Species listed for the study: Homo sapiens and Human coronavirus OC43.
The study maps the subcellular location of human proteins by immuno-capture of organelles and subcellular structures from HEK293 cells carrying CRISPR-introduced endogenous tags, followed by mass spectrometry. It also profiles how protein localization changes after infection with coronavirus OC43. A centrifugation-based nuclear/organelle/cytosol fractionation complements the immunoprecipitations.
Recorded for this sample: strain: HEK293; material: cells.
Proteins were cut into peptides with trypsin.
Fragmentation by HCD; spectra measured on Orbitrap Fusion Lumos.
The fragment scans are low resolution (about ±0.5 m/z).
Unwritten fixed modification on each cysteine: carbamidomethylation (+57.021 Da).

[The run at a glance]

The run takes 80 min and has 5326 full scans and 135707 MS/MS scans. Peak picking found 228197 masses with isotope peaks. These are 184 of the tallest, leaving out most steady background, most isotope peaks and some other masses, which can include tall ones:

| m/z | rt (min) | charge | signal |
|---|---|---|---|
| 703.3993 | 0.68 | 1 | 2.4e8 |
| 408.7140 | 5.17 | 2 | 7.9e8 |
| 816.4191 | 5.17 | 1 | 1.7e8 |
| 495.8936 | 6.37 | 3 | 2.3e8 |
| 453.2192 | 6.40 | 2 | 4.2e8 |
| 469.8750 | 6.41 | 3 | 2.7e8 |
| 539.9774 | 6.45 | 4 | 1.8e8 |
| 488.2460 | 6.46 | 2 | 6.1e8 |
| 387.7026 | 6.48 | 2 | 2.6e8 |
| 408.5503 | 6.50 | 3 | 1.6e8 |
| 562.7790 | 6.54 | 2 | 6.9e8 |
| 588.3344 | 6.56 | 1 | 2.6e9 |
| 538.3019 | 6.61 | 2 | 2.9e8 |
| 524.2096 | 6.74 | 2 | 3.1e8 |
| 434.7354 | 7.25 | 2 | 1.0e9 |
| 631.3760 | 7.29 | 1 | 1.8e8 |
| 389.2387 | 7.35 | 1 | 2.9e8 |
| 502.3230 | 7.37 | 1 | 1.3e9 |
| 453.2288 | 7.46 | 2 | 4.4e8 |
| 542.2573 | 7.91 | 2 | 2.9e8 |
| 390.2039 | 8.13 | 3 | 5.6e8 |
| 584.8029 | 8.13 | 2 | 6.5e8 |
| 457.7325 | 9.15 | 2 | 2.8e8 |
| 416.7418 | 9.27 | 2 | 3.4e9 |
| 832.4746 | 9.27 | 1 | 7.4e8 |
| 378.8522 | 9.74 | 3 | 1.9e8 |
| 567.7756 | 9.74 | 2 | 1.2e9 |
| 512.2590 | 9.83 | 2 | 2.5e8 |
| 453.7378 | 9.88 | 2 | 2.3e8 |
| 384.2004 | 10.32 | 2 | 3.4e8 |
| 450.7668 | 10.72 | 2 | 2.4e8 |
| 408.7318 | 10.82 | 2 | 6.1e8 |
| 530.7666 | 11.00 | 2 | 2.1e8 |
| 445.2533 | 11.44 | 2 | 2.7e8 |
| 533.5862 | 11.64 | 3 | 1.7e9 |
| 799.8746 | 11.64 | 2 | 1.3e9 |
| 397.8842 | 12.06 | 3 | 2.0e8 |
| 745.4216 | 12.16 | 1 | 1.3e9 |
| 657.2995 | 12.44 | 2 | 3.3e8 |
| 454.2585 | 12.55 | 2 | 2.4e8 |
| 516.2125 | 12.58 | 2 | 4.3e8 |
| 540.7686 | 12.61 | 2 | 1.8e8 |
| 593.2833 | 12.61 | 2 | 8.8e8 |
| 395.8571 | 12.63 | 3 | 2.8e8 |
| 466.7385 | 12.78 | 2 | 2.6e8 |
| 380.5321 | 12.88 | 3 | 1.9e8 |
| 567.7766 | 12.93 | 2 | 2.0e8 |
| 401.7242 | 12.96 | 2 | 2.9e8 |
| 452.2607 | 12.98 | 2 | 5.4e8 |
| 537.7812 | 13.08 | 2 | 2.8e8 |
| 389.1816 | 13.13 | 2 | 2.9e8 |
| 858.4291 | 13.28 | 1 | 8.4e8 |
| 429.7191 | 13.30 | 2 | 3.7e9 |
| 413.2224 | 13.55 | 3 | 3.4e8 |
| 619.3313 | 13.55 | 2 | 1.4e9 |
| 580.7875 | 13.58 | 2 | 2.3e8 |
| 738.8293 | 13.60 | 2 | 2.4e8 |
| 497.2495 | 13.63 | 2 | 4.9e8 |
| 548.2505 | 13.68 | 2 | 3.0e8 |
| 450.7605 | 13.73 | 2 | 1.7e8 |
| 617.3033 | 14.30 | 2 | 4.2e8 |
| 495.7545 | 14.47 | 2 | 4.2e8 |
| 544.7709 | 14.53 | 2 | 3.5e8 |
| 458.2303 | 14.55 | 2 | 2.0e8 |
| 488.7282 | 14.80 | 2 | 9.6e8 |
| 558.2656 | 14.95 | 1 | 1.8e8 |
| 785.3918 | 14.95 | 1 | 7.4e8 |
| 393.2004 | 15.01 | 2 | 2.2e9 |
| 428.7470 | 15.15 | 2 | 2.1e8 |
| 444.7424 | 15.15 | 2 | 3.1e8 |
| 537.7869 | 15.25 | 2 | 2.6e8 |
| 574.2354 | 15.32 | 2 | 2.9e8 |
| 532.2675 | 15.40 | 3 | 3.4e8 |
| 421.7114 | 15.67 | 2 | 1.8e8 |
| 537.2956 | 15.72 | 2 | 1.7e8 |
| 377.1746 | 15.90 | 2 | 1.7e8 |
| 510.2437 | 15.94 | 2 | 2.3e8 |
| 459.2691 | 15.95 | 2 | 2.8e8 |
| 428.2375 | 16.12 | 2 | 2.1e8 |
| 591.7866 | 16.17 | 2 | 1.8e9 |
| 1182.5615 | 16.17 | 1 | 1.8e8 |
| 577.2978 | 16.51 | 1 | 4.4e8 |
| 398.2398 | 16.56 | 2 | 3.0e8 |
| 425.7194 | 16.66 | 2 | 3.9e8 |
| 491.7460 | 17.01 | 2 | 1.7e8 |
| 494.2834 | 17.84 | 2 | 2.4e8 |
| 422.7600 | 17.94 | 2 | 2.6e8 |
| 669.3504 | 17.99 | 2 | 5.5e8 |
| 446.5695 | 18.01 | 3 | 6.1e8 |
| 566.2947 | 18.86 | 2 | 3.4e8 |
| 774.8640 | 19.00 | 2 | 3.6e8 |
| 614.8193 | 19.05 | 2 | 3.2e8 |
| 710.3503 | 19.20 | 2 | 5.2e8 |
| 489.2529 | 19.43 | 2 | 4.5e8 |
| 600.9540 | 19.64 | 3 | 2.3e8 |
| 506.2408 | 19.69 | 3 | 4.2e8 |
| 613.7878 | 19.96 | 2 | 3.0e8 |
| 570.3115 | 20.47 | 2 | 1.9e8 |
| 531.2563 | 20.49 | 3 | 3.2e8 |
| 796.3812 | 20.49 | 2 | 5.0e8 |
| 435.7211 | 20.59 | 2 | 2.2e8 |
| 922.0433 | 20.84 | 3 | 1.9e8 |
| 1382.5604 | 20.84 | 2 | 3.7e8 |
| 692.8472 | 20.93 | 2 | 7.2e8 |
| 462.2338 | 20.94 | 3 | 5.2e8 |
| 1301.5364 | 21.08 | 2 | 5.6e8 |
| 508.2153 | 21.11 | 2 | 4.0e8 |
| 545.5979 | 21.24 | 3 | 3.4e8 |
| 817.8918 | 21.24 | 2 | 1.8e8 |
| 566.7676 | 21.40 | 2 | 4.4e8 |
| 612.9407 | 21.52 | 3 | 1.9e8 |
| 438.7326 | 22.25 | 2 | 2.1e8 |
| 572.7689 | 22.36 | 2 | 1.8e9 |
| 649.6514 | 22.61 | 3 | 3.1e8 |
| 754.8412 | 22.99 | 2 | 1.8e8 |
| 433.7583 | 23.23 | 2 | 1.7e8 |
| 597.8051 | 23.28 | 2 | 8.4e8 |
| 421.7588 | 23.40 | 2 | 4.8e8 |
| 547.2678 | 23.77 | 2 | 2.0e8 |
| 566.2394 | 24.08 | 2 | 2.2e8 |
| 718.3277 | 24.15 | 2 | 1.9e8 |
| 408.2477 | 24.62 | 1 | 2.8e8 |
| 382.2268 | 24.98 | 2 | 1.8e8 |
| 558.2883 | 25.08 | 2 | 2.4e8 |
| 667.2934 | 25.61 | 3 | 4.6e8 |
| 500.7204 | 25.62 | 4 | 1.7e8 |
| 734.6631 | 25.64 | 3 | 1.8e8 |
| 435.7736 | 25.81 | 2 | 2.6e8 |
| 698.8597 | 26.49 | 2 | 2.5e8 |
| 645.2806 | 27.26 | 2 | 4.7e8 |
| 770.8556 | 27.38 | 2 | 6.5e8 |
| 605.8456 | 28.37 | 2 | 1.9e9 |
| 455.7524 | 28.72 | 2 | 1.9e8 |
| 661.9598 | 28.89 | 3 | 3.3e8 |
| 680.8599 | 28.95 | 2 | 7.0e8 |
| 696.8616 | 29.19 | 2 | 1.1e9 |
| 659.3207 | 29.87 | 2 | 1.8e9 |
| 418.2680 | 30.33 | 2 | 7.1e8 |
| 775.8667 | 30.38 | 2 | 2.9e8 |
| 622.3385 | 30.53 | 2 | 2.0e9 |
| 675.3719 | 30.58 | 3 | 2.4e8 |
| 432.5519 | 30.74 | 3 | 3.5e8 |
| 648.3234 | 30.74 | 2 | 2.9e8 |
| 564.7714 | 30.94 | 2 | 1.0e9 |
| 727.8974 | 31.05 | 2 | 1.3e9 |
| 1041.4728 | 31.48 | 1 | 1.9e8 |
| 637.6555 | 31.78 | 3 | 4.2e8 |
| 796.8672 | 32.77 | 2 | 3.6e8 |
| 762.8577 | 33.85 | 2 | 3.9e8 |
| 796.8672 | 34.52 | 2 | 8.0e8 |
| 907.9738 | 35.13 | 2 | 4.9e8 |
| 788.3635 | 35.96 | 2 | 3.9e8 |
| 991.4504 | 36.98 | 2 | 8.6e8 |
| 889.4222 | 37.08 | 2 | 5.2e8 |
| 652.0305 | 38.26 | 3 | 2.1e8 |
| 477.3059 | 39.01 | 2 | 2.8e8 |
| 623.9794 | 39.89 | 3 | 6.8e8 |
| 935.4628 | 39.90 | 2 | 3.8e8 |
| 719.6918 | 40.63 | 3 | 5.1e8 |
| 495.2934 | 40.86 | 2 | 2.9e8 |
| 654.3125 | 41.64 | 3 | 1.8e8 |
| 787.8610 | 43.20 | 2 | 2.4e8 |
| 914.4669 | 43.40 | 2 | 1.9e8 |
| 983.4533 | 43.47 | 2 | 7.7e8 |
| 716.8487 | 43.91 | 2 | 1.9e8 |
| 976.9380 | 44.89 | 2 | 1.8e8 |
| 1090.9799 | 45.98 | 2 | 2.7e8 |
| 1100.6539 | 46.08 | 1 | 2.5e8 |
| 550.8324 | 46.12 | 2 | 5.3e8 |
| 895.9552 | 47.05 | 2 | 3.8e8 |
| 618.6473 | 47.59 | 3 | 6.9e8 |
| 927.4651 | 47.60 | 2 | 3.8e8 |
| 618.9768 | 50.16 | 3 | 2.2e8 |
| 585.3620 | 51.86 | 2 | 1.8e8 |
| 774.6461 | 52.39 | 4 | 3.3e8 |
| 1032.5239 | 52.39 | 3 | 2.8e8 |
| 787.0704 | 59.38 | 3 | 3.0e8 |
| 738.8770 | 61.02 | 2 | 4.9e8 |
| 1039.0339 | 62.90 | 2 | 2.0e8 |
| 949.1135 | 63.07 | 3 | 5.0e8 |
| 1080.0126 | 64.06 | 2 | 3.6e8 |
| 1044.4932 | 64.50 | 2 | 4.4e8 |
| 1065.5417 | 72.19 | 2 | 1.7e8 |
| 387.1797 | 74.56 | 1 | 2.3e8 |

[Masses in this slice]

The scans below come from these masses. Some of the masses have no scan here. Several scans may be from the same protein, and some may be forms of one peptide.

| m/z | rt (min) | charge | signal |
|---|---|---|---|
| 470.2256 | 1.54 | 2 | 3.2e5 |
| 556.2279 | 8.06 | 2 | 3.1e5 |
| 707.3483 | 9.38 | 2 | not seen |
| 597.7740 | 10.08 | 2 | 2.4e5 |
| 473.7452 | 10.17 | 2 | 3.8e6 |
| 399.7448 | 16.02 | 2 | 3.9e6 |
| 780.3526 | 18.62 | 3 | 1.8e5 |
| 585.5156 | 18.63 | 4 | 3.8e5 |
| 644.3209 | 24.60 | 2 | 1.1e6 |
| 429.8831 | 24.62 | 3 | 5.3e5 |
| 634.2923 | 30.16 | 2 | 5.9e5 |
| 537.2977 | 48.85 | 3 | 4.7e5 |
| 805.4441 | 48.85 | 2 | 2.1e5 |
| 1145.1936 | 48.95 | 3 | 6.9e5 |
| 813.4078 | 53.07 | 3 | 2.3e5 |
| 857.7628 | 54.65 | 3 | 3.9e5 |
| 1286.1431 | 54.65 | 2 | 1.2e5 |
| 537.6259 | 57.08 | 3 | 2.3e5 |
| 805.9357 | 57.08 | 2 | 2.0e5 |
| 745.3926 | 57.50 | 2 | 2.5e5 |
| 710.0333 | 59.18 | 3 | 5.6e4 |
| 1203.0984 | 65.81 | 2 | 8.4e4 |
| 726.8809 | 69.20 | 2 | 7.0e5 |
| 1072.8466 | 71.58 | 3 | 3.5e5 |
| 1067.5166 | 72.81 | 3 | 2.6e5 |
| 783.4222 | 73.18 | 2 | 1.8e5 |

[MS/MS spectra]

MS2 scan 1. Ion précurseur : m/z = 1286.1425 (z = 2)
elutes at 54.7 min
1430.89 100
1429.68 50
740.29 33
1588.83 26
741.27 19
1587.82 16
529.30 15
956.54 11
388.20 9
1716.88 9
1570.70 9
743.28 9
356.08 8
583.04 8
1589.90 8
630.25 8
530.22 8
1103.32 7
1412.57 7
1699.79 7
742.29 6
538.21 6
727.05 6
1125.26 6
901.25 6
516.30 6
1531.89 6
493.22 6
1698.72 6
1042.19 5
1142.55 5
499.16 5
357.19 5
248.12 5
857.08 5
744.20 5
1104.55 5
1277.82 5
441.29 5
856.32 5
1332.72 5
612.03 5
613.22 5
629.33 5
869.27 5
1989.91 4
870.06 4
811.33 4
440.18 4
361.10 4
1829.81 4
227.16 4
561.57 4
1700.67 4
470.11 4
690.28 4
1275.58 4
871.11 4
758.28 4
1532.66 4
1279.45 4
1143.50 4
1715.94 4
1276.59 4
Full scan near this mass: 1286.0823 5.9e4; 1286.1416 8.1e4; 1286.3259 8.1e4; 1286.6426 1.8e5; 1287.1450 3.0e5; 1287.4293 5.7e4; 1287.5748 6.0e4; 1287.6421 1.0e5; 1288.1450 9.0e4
Proposed sequence: LLELNCLQGTPGGDFSEPNPALTK [99%]
Source protein: Pleckstrin homology-like domain family B member 3 (PHLDB3, Q6NSJ2)
Fragment annotation: 1429.68 y14, 740.29 y7, 741.27 y7 isotope, 1587.82 y16, 529.30 y5, 956.54 y9, 1570.70 y16-NH3, 743.28 b6, 356.08 b3, 1103.32 y10, 1412.57 y14-NH3, 1699.79 y17-NH3 isotope, 1698.72 y17-NH3, 1142.55 b10, 248.12 y2, 744.20 b6 isotope, 441.29 a4, 856.32 b7, 1332.72 y13, 869.27 y8, 361.10 y3, 227.16 b2, 1275.58 y12, 1279.45 b12-NH3, 1143.50 b10 isotope, 1276.59 y12 isotope

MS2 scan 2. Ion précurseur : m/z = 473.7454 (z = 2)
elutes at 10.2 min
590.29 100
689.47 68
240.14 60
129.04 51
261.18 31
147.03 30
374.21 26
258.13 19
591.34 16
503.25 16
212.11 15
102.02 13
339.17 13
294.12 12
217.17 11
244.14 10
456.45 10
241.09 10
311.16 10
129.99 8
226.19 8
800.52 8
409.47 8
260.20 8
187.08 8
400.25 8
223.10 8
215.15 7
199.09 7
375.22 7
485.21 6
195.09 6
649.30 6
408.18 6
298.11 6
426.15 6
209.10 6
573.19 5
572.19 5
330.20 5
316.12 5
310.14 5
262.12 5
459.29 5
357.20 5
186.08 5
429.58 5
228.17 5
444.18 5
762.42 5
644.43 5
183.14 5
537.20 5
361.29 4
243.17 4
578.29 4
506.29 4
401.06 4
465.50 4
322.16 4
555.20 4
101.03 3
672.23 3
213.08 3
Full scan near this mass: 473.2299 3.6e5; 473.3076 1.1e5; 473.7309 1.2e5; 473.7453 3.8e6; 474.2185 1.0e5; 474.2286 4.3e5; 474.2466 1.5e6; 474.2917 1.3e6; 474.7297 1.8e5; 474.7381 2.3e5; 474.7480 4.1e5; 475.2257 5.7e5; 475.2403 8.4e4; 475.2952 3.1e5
Proposed sequence: EQVSELNK [99%]
Source protein: Melanoma inhibitory activity protein 2 (MIA2, Q96PC5) (or a close relative)
Fragment annotation: 590.29 y5, 689.47 y6, 240.14 b2-H2O, 129.04 y1-H2O, 261.18 y2, 147.03 y1, 374.21 y3, 258.13 b2, 591.34 y5 isotope, 503.25 y4, 102.02 a1, 339.17 b3-H2O, 244.14 y2-NH3, 800.52 b7, 409.47 y7++, 375.22 y3 isotope, 485.21 y4-H2O, 426.15 b4-H2O, 444.18 b4, 555.20 b5-H2O

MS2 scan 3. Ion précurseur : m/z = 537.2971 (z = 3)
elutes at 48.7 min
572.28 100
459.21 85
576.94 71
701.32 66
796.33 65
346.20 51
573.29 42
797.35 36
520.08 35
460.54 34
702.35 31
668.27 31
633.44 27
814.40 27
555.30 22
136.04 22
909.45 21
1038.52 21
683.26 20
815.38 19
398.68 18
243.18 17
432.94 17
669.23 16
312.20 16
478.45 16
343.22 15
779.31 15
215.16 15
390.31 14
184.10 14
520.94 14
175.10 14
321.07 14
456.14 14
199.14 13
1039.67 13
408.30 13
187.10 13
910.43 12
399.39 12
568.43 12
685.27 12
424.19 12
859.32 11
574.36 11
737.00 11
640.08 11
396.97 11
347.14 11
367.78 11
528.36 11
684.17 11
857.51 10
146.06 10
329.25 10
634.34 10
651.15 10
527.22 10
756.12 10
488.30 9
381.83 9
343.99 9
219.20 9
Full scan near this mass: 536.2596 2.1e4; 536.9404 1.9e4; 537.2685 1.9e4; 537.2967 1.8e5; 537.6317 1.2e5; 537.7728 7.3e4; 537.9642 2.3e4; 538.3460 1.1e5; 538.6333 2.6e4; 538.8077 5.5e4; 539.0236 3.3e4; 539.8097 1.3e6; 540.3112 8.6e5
Proposed sequence: NGVHFLQLELINGR [99%]
Source protein: Guanine nucleotide-exchange factor SEC12 (PREB, Q9HCU5)
Fragment annotation: 572.28 y5, 459.21 y4, 701.32 y6, 796.33 b7, 346.20 y3, 573.29 y5 isotope, 797.35 b7 isotope, 520.08 b9++, 702.35 y6 isotope, 668.27 b6, 814.40 y7, 555.30 b5 or y5-NH3, 909.45 b8, 1038.52 b9, 398.68 b7++ or y7-H2O++, 243.18 a3, 669.23 b6 isotope, 175.10 y1, 1039.67 b9 isotope, 910.43 b8 isotope, 528.36 y9++, 527.22 a5

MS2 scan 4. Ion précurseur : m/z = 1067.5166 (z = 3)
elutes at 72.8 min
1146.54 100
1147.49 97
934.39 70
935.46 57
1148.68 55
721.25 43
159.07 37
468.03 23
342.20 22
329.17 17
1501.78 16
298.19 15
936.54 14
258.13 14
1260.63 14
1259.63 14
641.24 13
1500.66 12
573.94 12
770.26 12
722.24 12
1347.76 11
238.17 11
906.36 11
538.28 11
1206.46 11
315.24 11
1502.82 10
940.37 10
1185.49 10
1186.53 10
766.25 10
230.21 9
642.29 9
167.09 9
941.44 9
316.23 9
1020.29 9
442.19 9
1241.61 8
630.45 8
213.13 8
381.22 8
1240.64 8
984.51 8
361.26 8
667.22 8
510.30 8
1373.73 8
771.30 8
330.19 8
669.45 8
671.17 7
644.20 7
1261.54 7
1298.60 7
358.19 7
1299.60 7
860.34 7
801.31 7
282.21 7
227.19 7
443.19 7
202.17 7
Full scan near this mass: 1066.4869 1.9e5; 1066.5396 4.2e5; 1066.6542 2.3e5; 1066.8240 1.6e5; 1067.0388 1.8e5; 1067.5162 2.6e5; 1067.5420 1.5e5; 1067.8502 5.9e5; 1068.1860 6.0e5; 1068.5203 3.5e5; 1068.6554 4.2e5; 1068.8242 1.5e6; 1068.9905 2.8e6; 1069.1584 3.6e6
Proposed sequence: MEPLGLEGLNMLSDPCALLPDPAVEESFR [99%]
Source protein: CREB-regulated transcription coactivator 2 (CRTC2, Q53ET0)
Fragment annotation: 1146.54 y10, 934.39 y8, 1259.63 y11, 641.24 b6, 1500.66 b14, 573.94 y10++, 770.26 b7, 906.36 b17-H2O++ or b17-NH3++, 538.28 y4, 940.37 b9, 1185.49 b11, 1186.53 b11 isotope, 766.25 y6, 1241.61 y11-H2O, 630.45 y11++, 667.22 y5, 510.30 b5-H2O, 1298.60 b12, 358.19 b3, 1299.60 b12 isotope

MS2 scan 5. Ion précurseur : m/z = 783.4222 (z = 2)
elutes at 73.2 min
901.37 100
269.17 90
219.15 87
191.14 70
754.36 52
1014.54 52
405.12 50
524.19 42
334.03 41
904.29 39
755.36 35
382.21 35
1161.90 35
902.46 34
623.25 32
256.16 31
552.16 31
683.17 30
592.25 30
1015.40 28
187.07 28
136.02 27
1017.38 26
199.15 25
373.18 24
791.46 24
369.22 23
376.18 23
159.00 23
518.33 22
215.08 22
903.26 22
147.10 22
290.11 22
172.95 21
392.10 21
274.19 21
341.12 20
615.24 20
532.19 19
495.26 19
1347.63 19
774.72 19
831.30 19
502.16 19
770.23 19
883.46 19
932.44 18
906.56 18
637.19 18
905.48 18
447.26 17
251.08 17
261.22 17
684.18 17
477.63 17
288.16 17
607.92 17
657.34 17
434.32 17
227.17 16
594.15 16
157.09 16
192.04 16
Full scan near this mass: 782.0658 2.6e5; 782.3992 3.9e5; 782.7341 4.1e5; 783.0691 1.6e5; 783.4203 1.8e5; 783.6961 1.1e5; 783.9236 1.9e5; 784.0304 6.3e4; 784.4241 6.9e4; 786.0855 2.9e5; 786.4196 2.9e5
Proposed sequence: AFADFLFASTILHL [99%]
Source protein: Dolichyl-diphosphooligosaccharide--protein glycosyltransferase subunit DAD1 (DAD1, P61803)
Fragment annotation: 901.37 y8, 269.17 y2, 219.15 b2, 191.14 a2, 754.36 y7, 1014.54 y9, 405.12 b4, 524.19 a5, 382.21 y3, 902.46 y8 isotope, 552.16 b5, 683.17 y6, 1015.40 y9 isotope, 290.11 b3, 495.26 y4, 1347.63 y12, 883.46 b8 or y8-H2O, 637.19 a6, 251.08 y2-H2O, 684.18 y6 isotope

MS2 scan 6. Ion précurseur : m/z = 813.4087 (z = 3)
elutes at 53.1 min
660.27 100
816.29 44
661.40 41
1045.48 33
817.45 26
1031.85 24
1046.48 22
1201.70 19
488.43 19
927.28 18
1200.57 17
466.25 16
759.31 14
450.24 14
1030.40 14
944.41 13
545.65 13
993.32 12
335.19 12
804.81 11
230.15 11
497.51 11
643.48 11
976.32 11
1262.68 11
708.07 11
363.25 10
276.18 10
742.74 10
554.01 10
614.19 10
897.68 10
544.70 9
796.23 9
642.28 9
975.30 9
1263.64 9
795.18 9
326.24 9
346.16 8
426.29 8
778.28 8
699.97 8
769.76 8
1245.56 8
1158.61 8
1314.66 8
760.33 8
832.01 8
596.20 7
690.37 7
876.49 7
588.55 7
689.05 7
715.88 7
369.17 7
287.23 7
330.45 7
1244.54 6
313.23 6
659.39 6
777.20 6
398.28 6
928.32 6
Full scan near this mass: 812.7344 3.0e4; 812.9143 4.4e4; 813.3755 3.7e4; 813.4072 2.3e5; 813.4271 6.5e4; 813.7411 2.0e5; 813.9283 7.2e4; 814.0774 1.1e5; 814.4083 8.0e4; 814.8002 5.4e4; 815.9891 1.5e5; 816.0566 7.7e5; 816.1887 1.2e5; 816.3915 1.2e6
Proposed sequence: QFSPTM[+15.9949]SPTLSSITQGVPLDTSK [99%]
Source protein: CREB-regulated transcription coactivator 2 (CRTC2, Q53ET0)
Fragment annotation: 660.27 y6, 816.29 y8, 661.40 y6 isotope, 1045.48 y10, 817.45 y8 isotope, 1046.48 y10 isotope, 759.31 y7, 450.24 y4, 944.41 y9, 993.32 b9, 335.19 y3, 976.32 b9-NH3, 276.18 b2, 642.28 y6-H2O, 975.30 b9-H2O, 795.18 b7, 778.28 b7-NH3, 1245.56 y12, 1158.61 y11, 1314.66 y13-H2O, 760.33 y7 isotope, 777.20 b7-H2O

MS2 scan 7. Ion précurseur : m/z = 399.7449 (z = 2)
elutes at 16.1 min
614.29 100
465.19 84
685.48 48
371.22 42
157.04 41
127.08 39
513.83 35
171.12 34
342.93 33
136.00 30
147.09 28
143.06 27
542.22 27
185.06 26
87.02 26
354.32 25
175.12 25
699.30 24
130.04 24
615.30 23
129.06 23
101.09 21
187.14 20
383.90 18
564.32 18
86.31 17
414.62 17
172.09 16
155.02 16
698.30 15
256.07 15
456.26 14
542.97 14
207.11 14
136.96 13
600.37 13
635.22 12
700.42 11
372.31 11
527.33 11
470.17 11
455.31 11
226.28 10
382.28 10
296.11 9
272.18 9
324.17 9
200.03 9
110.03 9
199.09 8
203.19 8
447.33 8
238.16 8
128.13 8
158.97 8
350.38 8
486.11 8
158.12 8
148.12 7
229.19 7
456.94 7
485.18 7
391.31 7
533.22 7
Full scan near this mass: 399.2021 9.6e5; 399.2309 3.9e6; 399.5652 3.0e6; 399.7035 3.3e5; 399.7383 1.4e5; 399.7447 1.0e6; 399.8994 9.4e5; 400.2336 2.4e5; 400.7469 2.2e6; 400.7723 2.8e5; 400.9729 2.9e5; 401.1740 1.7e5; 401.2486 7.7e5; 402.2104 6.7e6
Proposed sequence: LAASAPLR [99%]
Source protein: Embryonal Fyn-associated substrate (EFS, O43281)
Fragment annotation: 614.29 y6, 685.48 y7, 157.04 a2, 342.93 b4 or y7++, 185.06 b2, 175.12 y1, 615.30 y6 isotope, 256.07 b3, 456.26 y4, 272.18 y5++, 238.16 b3-H2O

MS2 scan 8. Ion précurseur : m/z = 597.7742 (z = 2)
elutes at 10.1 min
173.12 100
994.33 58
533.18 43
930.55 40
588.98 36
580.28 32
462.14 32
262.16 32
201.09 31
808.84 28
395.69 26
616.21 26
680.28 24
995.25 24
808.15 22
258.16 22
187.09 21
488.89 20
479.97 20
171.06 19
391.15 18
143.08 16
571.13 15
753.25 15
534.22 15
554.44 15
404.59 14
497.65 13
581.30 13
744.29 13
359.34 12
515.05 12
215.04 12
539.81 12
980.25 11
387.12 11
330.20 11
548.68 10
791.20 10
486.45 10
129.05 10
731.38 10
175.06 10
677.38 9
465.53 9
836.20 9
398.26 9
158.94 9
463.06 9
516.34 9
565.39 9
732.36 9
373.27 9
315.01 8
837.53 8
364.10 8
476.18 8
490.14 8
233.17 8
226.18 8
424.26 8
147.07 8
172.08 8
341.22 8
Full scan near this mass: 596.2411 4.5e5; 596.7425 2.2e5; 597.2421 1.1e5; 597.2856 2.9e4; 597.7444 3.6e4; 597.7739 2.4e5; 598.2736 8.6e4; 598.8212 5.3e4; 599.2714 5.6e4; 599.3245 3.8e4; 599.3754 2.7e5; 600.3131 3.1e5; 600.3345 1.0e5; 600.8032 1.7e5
Proposed sequence: SLGEQM[+15.9949]AAESR [99%]
Source protein: Pleckstrin homology-like domain family B member 3 (PHLDB3, Q6NSJ2)
Fragment annotation: 173.12 a2, 994.33 y9, 533.18 y5, 588.98 precursor-H2O++, 462.14 y4, 262.16 y2, 201.09 b2, 680.28 y6, 995.25 y9 isotope, 808.15 y7, 258.16 b3, 391.15 y3, 534.22 y5 isotope, 554.44 y10++, 497.65 y9++, 387.12 b4, 175.06 y1, 463.06 y4 isotope

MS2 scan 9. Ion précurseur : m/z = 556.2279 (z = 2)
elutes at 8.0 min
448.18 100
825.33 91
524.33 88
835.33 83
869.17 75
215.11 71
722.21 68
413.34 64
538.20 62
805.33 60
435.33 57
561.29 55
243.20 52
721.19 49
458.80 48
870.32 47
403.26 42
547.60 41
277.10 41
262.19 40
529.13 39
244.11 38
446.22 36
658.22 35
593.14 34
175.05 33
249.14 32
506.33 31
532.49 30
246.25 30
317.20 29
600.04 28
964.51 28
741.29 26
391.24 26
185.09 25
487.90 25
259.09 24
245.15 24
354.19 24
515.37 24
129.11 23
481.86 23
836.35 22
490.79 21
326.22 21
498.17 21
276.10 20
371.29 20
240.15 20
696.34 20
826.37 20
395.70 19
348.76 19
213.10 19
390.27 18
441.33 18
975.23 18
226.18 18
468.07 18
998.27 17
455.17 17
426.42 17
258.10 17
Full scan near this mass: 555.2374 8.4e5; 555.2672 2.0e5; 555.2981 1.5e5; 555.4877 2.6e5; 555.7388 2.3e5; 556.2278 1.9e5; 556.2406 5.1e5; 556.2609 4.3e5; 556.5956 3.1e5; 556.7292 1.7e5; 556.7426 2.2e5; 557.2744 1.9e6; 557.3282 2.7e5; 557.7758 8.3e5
Proposed sequence: M[+15.9949]ENCLGESR [99%]
Source protein: LIM domain and actin-binding protein 1 (LIMA1, Q9UHB6)
Fragment annotation: 448.18 y4, 835.33 y7, 561.29 y5, 721.19 b6 or y6, 277.10 b2, 262.19 y2, 175.05 y1, 249.14 a2, 964.51 y8, 391.24 y3 or b3, 259.09 b2-H2O, 836.35 y7 isotope

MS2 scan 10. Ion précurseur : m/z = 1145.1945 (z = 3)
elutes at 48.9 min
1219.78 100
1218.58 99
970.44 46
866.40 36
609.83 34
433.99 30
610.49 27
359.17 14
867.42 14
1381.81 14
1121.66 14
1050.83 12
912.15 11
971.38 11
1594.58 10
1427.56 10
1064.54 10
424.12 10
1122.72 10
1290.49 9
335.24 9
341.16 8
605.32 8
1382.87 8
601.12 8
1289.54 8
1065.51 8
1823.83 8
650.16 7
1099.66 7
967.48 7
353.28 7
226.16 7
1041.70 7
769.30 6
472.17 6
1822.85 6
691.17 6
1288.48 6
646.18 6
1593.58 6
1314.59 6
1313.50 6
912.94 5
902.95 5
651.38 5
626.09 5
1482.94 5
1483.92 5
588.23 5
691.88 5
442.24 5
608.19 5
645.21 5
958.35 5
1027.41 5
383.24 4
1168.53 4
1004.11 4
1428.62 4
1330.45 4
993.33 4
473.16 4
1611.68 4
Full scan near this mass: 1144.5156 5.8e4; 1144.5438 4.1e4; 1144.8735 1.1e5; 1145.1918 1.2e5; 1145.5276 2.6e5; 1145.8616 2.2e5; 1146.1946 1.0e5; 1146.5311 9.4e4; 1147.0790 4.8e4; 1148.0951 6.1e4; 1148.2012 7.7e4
Proposed sequence: TSSDS[+79.9663]ALHTSVM[+15.9949]NPSPQDTYPGPTPPSILPSR [20%]; else TS[+79.9663]SDSALHTSVM[+15.9949]NPSPQDTYPGPTPPSILPSR [20%]; else TSSDSALHTS[+79.9663]VM[+15.9949]NPSPQDTYPGPTPPSILPSR [20%]; else TSS[+79.9663]DSALHTSVM[+15.9949]NPSPQDTYPGPTPPSILPSR [20%]
Source protein: CREB-regulated transcription coactivator 2 (CRTC2, Q53ET0), if the peptide is right
Fragment annotation, assuming the first: 1218.58 y12, 866.40 y8, 609.83 y12++, 433.99 y8++, 359.17 y3, 867.42 y8 isotope, 1381.81 y13 or b26++, 1121.66 y11, 912.15 y17++, 1594.58 b15-NH3, 1427.56 b13, 1064.54 y10, 1122.72 y11 isotope, 341.16 y3-H2O, 601.12 a6, 1065.51 y10 isotope, 1823.83 y17 isotope, 967.48 y9, 769.30 y7, 472.17 y4, 1822.85 y17, 1593.58 b15-H2O, 1314.59 b12 isotope, 1313.50 b12, 902.95 y17-H2O++, 1482.94 y14, 1483.92 y14 isotope, 608.19 b12-H3PO4++, 1004.11 y19++, 1428.62 b13 isotope, 1611.68 b15

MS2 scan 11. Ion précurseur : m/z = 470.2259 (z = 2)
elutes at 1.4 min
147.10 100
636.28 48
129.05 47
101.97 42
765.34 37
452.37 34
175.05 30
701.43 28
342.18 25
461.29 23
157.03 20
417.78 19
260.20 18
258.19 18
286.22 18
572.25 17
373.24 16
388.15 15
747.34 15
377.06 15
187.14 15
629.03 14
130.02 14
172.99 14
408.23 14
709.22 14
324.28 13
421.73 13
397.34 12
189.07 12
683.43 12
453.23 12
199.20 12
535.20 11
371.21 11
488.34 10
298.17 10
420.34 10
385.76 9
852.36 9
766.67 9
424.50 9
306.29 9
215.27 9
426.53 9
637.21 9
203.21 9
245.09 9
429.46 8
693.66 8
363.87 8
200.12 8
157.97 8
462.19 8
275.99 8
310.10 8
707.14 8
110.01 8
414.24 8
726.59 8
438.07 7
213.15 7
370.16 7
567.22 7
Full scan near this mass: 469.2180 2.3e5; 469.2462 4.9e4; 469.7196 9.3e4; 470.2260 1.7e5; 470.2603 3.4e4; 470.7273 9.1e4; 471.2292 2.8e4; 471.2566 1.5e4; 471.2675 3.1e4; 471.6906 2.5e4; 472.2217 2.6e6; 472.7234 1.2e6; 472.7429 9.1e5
Proposed sequence: SSETM[+15.9949]QLK [99%]
Source protein: Y+L amino acid transporter 2 (SLC7A6, Q92536)
Fragment annotation: 147.10 y1 or a2, 636.28 y5, 129.05 y1-H2O, 765.34 y6, 175.05 b2, 461.29 precursor-H2O++, 157.03 b2-H2O, 260.20 y2, 388.15 y3, 747.34 y6-H2O, 535.20 y4, 371.21 y3-NH3, 852.36 y7, 637.21 y5 isotope, 275.99 a3, 370.16 y3-H2O

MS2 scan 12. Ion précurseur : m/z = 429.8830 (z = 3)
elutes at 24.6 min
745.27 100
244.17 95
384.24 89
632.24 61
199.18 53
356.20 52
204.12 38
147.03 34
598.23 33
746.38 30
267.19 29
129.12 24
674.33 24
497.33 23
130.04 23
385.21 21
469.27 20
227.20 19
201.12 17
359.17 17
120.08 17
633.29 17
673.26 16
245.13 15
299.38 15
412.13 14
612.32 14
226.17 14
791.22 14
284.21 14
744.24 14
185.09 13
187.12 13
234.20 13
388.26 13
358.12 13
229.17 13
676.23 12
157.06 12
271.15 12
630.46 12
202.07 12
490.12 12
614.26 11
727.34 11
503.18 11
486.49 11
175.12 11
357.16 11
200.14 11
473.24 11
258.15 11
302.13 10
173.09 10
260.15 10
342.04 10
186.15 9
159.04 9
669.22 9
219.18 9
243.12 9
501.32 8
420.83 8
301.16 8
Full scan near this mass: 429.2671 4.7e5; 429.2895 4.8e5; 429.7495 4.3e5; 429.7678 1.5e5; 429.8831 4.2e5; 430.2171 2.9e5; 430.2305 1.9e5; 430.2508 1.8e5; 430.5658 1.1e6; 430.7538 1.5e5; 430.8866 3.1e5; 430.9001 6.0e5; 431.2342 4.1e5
Proposed sequence: RGGILDGEMDPK [99%]
Source protein: CREB-regulated transcription coactivator 2 (CRTC2, Q53ET0)
Fragment annotation: 244.17 y2, 384.24 b4, 356.20 a4, 147.03 y1, 129.12 a1 or y1-H2O, 497.33 b5, 385.21 b4 isotope, 359.17 y3, 612.32 b6, 226.17 y2-H2O, 676.23 y6, 271.15 b3, 473.24 y4-NH3, 243.12 a3

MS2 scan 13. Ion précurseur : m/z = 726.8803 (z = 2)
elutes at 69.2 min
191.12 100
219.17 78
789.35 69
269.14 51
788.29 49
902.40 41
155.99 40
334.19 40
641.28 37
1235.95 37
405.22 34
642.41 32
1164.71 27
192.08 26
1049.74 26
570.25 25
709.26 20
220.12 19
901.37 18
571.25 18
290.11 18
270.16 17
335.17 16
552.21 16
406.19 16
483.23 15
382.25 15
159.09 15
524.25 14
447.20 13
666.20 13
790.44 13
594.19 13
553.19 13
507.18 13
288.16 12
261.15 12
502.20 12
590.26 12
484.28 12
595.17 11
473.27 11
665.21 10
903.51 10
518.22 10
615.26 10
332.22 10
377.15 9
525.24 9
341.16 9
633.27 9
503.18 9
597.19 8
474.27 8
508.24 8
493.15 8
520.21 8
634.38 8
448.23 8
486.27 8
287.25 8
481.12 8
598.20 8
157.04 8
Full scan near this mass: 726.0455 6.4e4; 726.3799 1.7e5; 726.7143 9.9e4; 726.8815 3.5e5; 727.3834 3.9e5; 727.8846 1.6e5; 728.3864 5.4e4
Relative to scan 5, this peptide measures about 113.08 Da lighter. The peaks in common include that scan's b2, b3, b4 and b5. Moved by the same mass: scan 5's y2 to 155.99 (y1 here), y3 to 269.14 (y2 here), y4 to 382.25 (y3 here), y6 to 570.25 (y5 here), y7 to 641.28 (y6 here).
Proposed sequence: AFADFLFASTILH [99%]
Source protein: Dolichyl-diphosphooligosaccharide--protein glycosyltransferase subunit DAD1 (DAD1, P61803)
Fragment annotation: 191.12 a2, 219.17 b2, 269.14 y2, 788.29 y7, 155.99 y1, 641.28 y6, 405.22 b4, 570.25 y5, 901.37 y8, 290.11 b3, 552.21 b5, 483.23 y4, 382.25 y3, 524.25 a5, 665.21 b6, 377.15 a4

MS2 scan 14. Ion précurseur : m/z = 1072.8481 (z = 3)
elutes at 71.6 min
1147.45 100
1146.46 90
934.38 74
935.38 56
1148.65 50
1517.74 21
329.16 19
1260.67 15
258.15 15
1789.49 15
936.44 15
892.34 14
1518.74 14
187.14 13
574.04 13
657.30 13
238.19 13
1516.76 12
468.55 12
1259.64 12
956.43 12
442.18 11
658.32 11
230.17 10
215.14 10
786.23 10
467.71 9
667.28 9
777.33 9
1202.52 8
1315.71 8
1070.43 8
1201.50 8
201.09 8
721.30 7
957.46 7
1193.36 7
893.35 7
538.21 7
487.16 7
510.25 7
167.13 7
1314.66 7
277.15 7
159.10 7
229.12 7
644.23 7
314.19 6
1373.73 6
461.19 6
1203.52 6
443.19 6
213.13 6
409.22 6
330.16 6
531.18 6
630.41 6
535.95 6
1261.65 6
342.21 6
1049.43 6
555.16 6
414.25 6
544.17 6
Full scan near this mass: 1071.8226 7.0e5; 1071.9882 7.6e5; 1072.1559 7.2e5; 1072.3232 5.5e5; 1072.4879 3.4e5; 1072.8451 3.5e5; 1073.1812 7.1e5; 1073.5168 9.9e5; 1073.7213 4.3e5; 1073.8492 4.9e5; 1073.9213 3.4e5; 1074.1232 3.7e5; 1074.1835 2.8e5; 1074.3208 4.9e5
Relative to scan 4, the neutral mass is about 15.99 Da heavier. Shared peaks include scan 4's y4, y5, y8, y10, y10++, y11 and y11++. Moved by the same mass: that scan's b6 to 657.30, b7 to 786.23, b9 to 956.43, b11 to 1201.50, b12 to 1314.66.
Proposed sequence: M[+15.9949]EPLGLEGLNMLSDPCALLPDPAVEESFR [99%]
Source protein: CREB-regulated transcription coactivator 2 (CRTC2, Q53ET0)
Fragment annotation: 1146.46 y10, 934.38 y8, 935.38 y8 isotope, 329.16 b6++, 574.04 y10++, 657.30 b6, 1516.76 b14, 1259.64 y11, 956.43 b9, 786.23 b7, 467.71 y8++, 667.28 y5, 1070.43 b10, 1201.50 b11, 957.46 b9 isotope, 538.21 y4, 487.16 b4, 1314.66 b12, 277.15 b2, 1373.73 a13, 409.22 y3, 630.41 y11++, 1049.43 y9, 544.17 b5

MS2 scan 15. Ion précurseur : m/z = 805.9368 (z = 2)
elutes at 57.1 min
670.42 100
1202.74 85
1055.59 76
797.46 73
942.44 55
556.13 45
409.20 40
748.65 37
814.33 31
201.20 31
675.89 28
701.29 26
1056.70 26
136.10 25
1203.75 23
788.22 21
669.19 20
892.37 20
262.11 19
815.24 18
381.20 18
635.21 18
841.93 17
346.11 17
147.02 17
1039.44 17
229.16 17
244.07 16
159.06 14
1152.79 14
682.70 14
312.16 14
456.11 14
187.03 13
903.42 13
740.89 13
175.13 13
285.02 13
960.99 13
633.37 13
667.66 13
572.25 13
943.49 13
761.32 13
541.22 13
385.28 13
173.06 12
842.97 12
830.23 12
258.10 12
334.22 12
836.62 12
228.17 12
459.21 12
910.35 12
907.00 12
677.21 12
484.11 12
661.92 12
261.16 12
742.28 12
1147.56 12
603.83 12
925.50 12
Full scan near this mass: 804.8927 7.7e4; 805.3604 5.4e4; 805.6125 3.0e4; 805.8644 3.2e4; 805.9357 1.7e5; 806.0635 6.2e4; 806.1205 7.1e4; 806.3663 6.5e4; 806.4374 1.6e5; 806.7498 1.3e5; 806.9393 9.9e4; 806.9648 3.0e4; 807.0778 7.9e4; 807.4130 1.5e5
Compared with scan 3, the neutral mass is about 0.99 Da heavier. Shared peaks include that scan's y1, y3, y4, y5, y6 and y7.
Proposed sequence: N[+0.9840]GVHFLQLELINGR [98%]
Source protein: Guanine nucleotide-exchange factor SEC12 (PREB, Q9HCU5)
Fragment annotation: 670.42 y11++, 1202.74 y10, 1055.59 y9, 942.44 y8, 556.13 b5, 409.20 b4, 748.65 y13++, 814.33 y7, 701.29 y6, 1056.70 y9 isotope, 1203.75 y10 isotope, 669.19 b6, 892.37 b8-H2O, 815.24 y7 isotope, 381.20 a4, 346.11 y3, 1039.44 b9, 244.07 a3, 175.13 y1, 572.25 y5, 943.49 y8 isotope, 173.06 b2, 459.21 y4, 910.35 b8, 925.50 y8-NH3

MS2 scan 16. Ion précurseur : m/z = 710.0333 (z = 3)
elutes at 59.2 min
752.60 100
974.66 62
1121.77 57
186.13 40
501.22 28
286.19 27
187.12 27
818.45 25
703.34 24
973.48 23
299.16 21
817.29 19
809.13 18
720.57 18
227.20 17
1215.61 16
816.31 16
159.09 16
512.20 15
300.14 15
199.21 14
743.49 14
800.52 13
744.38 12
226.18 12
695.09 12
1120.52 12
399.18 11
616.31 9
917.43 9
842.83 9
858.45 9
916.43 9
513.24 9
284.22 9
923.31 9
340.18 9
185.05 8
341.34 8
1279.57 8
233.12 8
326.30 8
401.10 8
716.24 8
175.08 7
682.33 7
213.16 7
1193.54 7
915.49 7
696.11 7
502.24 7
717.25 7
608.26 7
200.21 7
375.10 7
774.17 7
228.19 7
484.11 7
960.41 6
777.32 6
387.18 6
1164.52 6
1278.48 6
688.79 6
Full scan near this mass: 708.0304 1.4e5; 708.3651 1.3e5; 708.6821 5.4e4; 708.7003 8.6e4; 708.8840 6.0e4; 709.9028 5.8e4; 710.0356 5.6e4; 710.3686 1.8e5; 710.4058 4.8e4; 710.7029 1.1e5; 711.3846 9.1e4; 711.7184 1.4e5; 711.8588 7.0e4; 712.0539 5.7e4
Proposed sequence: GEVLLIPQNGFWTLEM[+15.9949]HK [99%]
Source protein: Butyrophilin subfamily 2 member A1 (BTN2A1, Q7KYR7)
Fragment annotation: 752.60 y12++, 286.19 b3, 809.13 y13++, 159.09 immonium W, 512.20 b5, 743.49 y12-H2O++, 695.09 y11-H2O++, 399.18 b4, 284.22 y2, 923.31 b16++, 960.41 y7, 1164.52 y9, 1278.48 y10

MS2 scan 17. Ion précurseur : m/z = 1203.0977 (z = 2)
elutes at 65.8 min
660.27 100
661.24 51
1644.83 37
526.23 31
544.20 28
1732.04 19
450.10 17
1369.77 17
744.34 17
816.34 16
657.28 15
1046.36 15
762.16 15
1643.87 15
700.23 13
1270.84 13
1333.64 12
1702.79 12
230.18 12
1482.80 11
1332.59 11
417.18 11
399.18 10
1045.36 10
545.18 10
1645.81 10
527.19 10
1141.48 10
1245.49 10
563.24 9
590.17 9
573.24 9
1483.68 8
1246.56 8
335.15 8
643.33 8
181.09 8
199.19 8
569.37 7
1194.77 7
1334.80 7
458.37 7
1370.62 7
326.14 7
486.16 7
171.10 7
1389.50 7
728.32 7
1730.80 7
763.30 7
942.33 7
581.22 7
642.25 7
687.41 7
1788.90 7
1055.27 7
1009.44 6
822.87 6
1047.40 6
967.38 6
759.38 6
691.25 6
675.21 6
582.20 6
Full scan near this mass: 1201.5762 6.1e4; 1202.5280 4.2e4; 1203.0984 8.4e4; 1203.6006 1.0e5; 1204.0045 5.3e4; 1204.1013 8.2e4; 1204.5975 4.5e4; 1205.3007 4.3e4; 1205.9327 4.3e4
Relative to scan 6, the neutral mass is about 33.02 Da lighter. The peaks in common include scan 6's y3, y4, y6, y7, y8 and y12. Shifted by that mass: that scan's b7 to 762.16.
Proposed sequence: [-17.0265]-QFSPTMSPTLSSITQGVPLDTSK [98%]
Source protein: CREB-regulated transcription coactivator 2 (CRTC2, Q53ET0)
Fragment annotation: 660.27 y6, 661.24 y6 isotope, 526.23 b5-H2O, 544.20 b5, 450.10 y4, 744.34 b7-H2O, 816.34 y8, 657.28 b6-H2O, 762.16 b7, 1643.87 y16, 1332.59 y13, 1045.36 y10 or a10, 1141.48 y11-NH3, 1245.49 y12, 563.24 y5, 1246.56 y12 isotope, 335.15 y3, 643.33 y6-NH3, 1730.80 y17, 763.30 b7 isotope, 942.33 b9-H2O, 642.25 y6-H2O, 1055.27 b10-H2O, 822.87 y16++, 759.38 y7, 675.21 b6

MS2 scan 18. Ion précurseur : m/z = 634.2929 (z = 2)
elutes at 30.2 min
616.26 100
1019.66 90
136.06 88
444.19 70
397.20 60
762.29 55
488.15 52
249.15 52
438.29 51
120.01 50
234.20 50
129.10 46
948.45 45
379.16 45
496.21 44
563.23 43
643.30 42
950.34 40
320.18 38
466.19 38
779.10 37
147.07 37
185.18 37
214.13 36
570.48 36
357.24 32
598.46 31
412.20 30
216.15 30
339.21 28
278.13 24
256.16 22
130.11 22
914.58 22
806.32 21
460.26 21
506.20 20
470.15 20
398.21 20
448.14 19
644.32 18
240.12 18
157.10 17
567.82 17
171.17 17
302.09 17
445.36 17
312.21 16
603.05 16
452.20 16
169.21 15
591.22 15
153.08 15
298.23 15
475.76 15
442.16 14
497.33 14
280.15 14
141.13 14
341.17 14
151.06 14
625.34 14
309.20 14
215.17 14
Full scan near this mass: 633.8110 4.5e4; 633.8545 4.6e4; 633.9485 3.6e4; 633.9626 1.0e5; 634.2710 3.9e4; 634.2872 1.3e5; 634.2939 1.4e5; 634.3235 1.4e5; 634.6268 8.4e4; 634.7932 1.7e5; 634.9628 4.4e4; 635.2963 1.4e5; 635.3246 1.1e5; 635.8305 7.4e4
Proposed sequence: TM[+15.9949]AWGNFPAEK [99%]
Source protein: CREB-regulated transcription coactivator 2 (CRTC2, Q53ET0)
Fragment annotation: 1019.66 y9, 444.19 y4, 762.29 y7, 488.15 b4-H2O, 249.15 b2, 120.01 immonium F, 129.10 y1-H2O, 948.45 y8, 563.23 b5, 320.18 b3, 147.07 y1, 806.32 b7-H2O, 506.20 b4, 302.09 b3-H2O, 445.36 y4 isotope, 591.22 y5, 625.34 precursor-H2O++

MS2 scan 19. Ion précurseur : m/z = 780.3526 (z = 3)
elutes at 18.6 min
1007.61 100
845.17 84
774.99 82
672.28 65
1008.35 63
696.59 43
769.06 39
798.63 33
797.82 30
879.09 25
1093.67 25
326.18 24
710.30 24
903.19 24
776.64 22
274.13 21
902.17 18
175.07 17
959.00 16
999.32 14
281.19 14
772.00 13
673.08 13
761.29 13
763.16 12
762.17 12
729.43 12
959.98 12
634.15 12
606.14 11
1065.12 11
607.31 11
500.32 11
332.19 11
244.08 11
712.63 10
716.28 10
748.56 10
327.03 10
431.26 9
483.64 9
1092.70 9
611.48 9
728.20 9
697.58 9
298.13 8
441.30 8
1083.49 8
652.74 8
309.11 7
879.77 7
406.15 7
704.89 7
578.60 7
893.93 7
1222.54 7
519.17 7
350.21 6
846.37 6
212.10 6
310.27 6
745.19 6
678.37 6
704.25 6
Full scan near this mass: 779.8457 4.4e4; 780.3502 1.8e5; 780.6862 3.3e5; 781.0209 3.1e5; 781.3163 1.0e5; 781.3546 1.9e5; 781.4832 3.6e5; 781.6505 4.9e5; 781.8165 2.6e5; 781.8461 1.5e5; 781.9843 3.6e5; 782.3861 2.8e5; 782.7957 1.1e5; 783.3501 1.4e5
Proposed sequence: GPGNPLDHQITNERGESSCDR [99%]
Source protein: Melanoma inhibitory activity protein 2 (MIA2, Q96PC5)
Fragment annotation: 1007.61 y17++, 845.17 y14++, 672.28 y17+++, 326.18 b4, 710.30 y18+++, 776.64 y13++, 902.17 b17++, 175.07 y1, 959.00 y16++, 606.14 y5-H2O, 712.63 y12++, 483.64 y8++, 298.13 a4, 309.11 b4-NH3, 212.10 b3

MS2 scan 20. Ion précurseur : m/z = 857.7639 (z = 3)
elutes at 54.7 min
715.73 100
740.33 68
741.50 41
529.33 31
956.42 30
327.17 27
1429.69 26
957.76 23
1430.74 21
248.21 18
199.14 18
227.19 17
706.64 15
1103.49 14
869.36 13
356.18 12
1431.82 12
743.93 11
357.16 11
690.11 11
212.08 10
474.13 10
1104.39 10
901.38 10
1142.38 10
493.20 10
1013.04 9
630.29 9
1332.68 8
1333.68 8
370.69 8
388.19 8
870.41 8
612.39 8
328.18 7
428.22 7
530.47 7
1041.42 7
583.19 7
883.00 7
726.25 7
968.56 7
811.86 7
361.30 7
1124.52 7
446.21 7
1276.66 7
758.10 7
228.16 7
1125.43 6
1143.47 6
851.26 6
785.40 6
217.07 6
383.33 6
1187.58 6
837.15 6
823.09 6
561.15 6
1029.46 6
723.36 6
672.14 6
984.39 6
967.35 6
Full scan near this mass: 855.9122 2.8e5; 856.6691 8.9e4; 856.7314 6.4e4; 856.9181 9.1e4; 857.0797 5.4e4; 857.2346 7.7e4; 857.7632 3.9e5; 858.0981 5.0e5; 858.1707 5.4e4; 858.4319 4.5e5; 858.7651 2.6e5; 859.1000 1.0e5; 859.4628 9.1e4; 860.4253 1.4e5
The same neutral mass as scan 1, in a different charge state and at about the same time. Recurring here: that scan's y3, y5, y7, y8, y9, y10, y13 and y14.
Proposed sequence: LLELNCLQGTPGGDFSEPNPALTK [99%]
Source protein: Pleckstrin homology-like domain family B member 3 (PHLDB3, Q6NSJ2)
Fragment annotation: 715.73 y14++, 740.33 y7, 741.50 y7 isotope, 529.33 y5, 956.42 y9, 1429.69 y14, 1430.74 y14 isotope, 248.21 y2, 199.14 a2, 227.19 b2, 706.64 y14-H2O++ or y14-NH3++, 1103.49 y10, 869.36 y8, 356.18 b3, 1104.39 y10 isotope, 1142.38 b10, 1013.04 b19-H2O++, 1332.68 y13, 1333.68 y13 isotope, 370.69 y7++, 870.41 y8 isotope, 530.47 y5 isotope, 1041.42 b9, 583.19 b5, 361.30 y3, 1124.52 b10-H2O, 1143.47 b10 isotope, 785.40 y16-H2O++, 723.36 y7-NH3, 984.39 b8, 967.35 b8-NH3

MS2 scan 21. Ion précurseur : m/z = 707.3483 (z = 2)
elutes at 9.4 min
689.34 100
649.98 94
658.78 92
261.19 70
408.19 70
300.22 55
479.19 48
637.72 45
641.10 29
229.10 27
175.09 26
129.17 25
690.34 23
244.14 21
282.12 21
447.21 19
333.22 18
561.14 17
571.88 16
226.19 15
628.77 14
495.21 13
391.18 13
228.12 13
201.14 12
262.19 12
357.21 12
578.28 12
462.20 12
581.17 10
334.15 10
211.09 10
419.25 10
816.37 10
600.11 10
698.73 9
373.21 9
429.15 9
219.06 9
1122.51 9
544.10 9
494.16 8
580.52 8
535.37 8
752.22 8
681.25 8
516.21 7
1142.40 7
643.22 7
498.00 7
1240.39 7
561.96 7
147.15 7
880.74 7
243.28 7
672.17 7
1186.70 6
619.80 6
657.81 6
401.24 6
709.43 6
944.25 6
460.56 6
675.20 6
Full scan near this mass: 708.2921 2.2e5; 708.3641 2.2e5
Proposed sequence: VQELQASM[+15.9949]AQHR [99%]
Source protein: Pleckstrin homology-like domain family B member 3 (PHLDB3, Q6NSJ2)
Fragment annotation: 175.09 y1, 228.12 b2, 357.21 b3, 581.17 b5-NH3, 211.09 b2-NH3, 816.37 y7, 373.21 y6++, 494.16 y4-NH3, 1186.70 y10, 657.81 y11++, 944.25 y8

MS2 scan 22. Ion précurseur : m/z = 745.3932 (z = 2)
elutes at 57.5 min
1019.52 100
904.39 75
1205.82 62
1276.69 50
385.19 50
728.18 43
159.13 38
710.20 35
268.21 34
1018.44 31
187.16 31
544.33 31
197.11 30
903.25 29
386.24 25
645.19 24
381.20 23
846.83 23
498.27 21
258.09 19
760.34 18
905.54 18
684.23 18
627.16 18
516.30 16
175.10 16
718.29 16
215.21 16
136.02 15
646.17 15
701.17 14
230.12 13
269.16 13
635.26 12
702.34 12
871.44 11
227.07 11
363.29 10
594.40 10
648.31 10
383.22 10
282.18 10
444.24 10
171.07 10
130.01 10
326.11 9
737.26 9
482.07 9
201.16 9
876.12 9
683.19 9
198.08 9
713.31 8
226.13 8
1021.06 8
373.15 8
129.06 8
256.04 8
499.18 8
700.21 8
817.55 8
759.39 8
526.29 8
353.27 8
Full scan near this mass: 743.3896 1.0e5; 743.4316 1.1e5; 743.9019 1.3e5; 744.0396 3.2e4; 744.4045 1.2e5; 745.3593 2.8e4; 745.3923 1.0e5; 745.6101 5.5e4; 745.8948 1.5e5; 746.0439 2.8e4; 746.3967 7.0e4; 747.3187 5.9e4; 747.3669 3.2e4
Proposed sequence: LTAWDGSNFLPLR [99%]
Source protein: Guanine nucleotide-exchange factor SEC12 (PREB, Q9HCU5)
Fragment annotation: 385.19 y3, 159.13 immonium W, 268.21 b3-H2O, 1018.44 y9, 187.16 a2, 197.11 b2-H2O, 903.25 y8, 645.19 y5, 498.27 y4, 258.09 a3, 175.10 y1, 215.21 b2, 444.24 a4, 713.31 b7-H2O, 499.18 y4 isotope, 817.55 a8, 759.39 y6

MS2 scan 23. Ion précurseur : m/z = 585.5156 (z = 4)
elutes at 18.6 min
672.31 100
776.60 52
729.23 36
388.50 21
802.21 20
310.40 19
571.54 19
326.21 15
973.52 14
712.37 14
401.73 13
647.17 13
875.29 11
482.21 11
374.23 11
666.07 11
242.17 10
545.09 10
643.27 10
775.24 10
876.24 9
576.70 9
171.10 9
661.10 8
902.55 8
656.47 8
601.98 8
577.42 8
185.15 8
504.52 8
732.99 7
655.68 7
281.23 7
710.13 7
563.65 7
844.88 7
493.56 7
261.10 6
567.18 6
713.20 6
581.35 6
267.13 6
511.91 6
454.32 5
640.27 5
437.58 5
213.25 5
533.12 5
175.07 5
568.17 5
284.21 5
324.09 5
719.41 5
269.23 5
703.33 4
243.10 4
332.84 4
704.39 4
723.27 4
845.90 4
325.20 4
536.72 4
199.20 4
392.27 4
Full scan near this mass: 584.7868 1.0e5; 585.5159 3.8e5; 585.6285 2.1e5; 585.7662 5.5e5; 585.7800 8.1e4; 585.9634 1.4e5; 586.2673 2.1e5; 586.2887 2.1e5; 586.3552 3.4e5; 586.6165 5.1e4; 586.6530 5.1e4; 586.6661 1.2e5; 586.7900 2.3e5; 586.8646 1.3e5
The same neutral mass as scan 19, at another charge and at about the same time. Shared peaks include scan 19's b4, y1, y12++, y13++, y14++ and y17+++.
Proposed sequence: GPGNPLDHQITNERGESSCDR [98%]
Source protein: Melanoma inhibitory activity protein 2 (MIA2, Q96PC5)
Fragment annotation: 672.31 y17+++, 776.60 y13++, 729.23 y19+++, 326.21 b4, 712.37 y12++, 902.55 y15++, 655.68 y11++, 844.88 y14++, 175.07 y1

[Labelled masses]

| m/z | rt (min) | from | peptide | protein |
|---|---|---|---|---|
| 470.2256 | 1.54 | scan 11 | SSETM[+15.9949]QLK | SLC7A6 |
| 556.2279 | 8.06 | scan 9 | M[+15.9949]ENCLGESR | LIMA1 |
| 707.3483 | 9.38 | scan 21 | VQELQASM[+15.9949]AQHR | PHLDB3 |
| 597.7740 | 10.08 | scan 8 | SLGEQM[+15.9949]AAESR | PHLDB3 |
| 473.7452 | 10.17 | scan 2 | EQVSELNK | MIA2 (or a close relative) |
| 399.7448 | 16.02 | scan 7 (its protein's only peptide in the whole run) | LAASAPLR | EFS (rests on one peptide) |
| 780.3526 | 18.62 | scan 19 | GPGNPLDHQITNERGESSCDR | MIA2 |
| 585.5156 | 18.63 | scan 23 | GPGNPLDHQITNERGESSCDR | MIA2 |
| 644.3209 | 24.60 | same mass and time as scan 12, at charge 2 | RGGILDGEMDPK | CRTC2 |
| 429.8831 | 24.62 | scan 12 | RGGILDGEMDPK | CRTC2 |
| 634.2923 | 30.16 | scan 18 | TM[+15.9949]AWGNFPAEK | CRTC2 |
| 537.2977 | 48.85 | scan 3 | NGVHFLQLELINGR | PREB |
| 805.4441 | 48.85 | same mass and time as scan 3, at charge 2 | NGVHFLQLELINGR | PREB |
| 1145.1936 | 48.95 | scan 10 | TSSDS[+79.9663]ALHTSVM[+15.9949]NPSPQDTYPGPTPPSILPSR (only a guess) | CRTC2, if the peptide is right |
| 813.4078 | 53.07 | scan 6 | QFSPTM[+15.9949]SPTLSSITQGVPLDTSK | CRTC2 |
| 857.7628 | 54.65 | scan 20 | LLELNCLQGTPGGDFSEPNPALTK | PHLDB3 |
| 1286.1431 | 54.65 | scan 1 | LLELNCLQGTPGGDFSEPNPALTK | PHLDB3 |
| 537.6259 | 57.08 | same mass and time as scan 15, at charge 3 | N[+0.9840]GVHFLQLELINGR | PREB |
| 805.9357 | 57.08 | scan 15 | N[+0.9840]GVHFLQLELINGR | PREB |
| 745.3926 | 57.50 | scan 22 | LTAWDGSNFLPLR | PREB |
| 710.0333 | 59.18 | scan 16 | GEVLLIPQNGFWTLEM[+15.9949]HK | BTN2A1 |
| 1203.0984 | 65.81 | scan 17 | [-17.0265]-QFSPTMSPTLSSITQGVPLDTSK | CRTC2 |
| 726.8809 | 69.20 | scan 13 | AFADFLFASTILH | DAD1 |
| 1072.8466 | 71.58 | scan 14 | M[+15.9949]EPLGLEGLNMLSDPCALLPDPAVEESFR | CRTC2 |
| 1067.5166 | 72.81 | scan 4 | MEPLGLEGLNMLSDPCALLPDPAVEESFR | CRTC2 |
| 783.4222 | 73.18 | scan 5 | AFADFLFASTILHL | DAD1 |

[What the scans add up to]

- Scans 1, 8, 20 and 21: 3 peptides of Pleckstrin homology-like domain family B member 3 (PHLDB3, Q6NSJ2). These scans cover residues 264-275, 292-302 and 322-345 of its 640 residues.
- Scans 2, 19 and 23: 2 peptides of Melanoma inhibitory activity protein 2 (MIA2, Q96PC5). These scans cover residues 842-849 and 1169-1189 of its 1412 residues. 1 of the peptides could also come from a close relative.
- Scans 3, 15 and 22: 2 peptides of Guanine nucleotide-exchange factor SEC12 (PREB, Q9HCU5). These scans cover residues 43-56 and 282-294 of its 417 residues.
- Scans 4, 6, 12, 14, 17 and 18: 4 peptides of CREB-regulated transcription coactivator 2 (CRTC2, Q53ET0). These scans cover residues 146-156, 201-212, 454-476 and 660-688 of its 693 residues. Scan 10 may belong here too.
- Scans 5 and 13: 2 peptides of Dolichyl-diphosphooligosaccharide--protein glycosyltransferase subunit DAD1 (DAD1, P61803). These scans cover residues 93-106 of its 113 residues.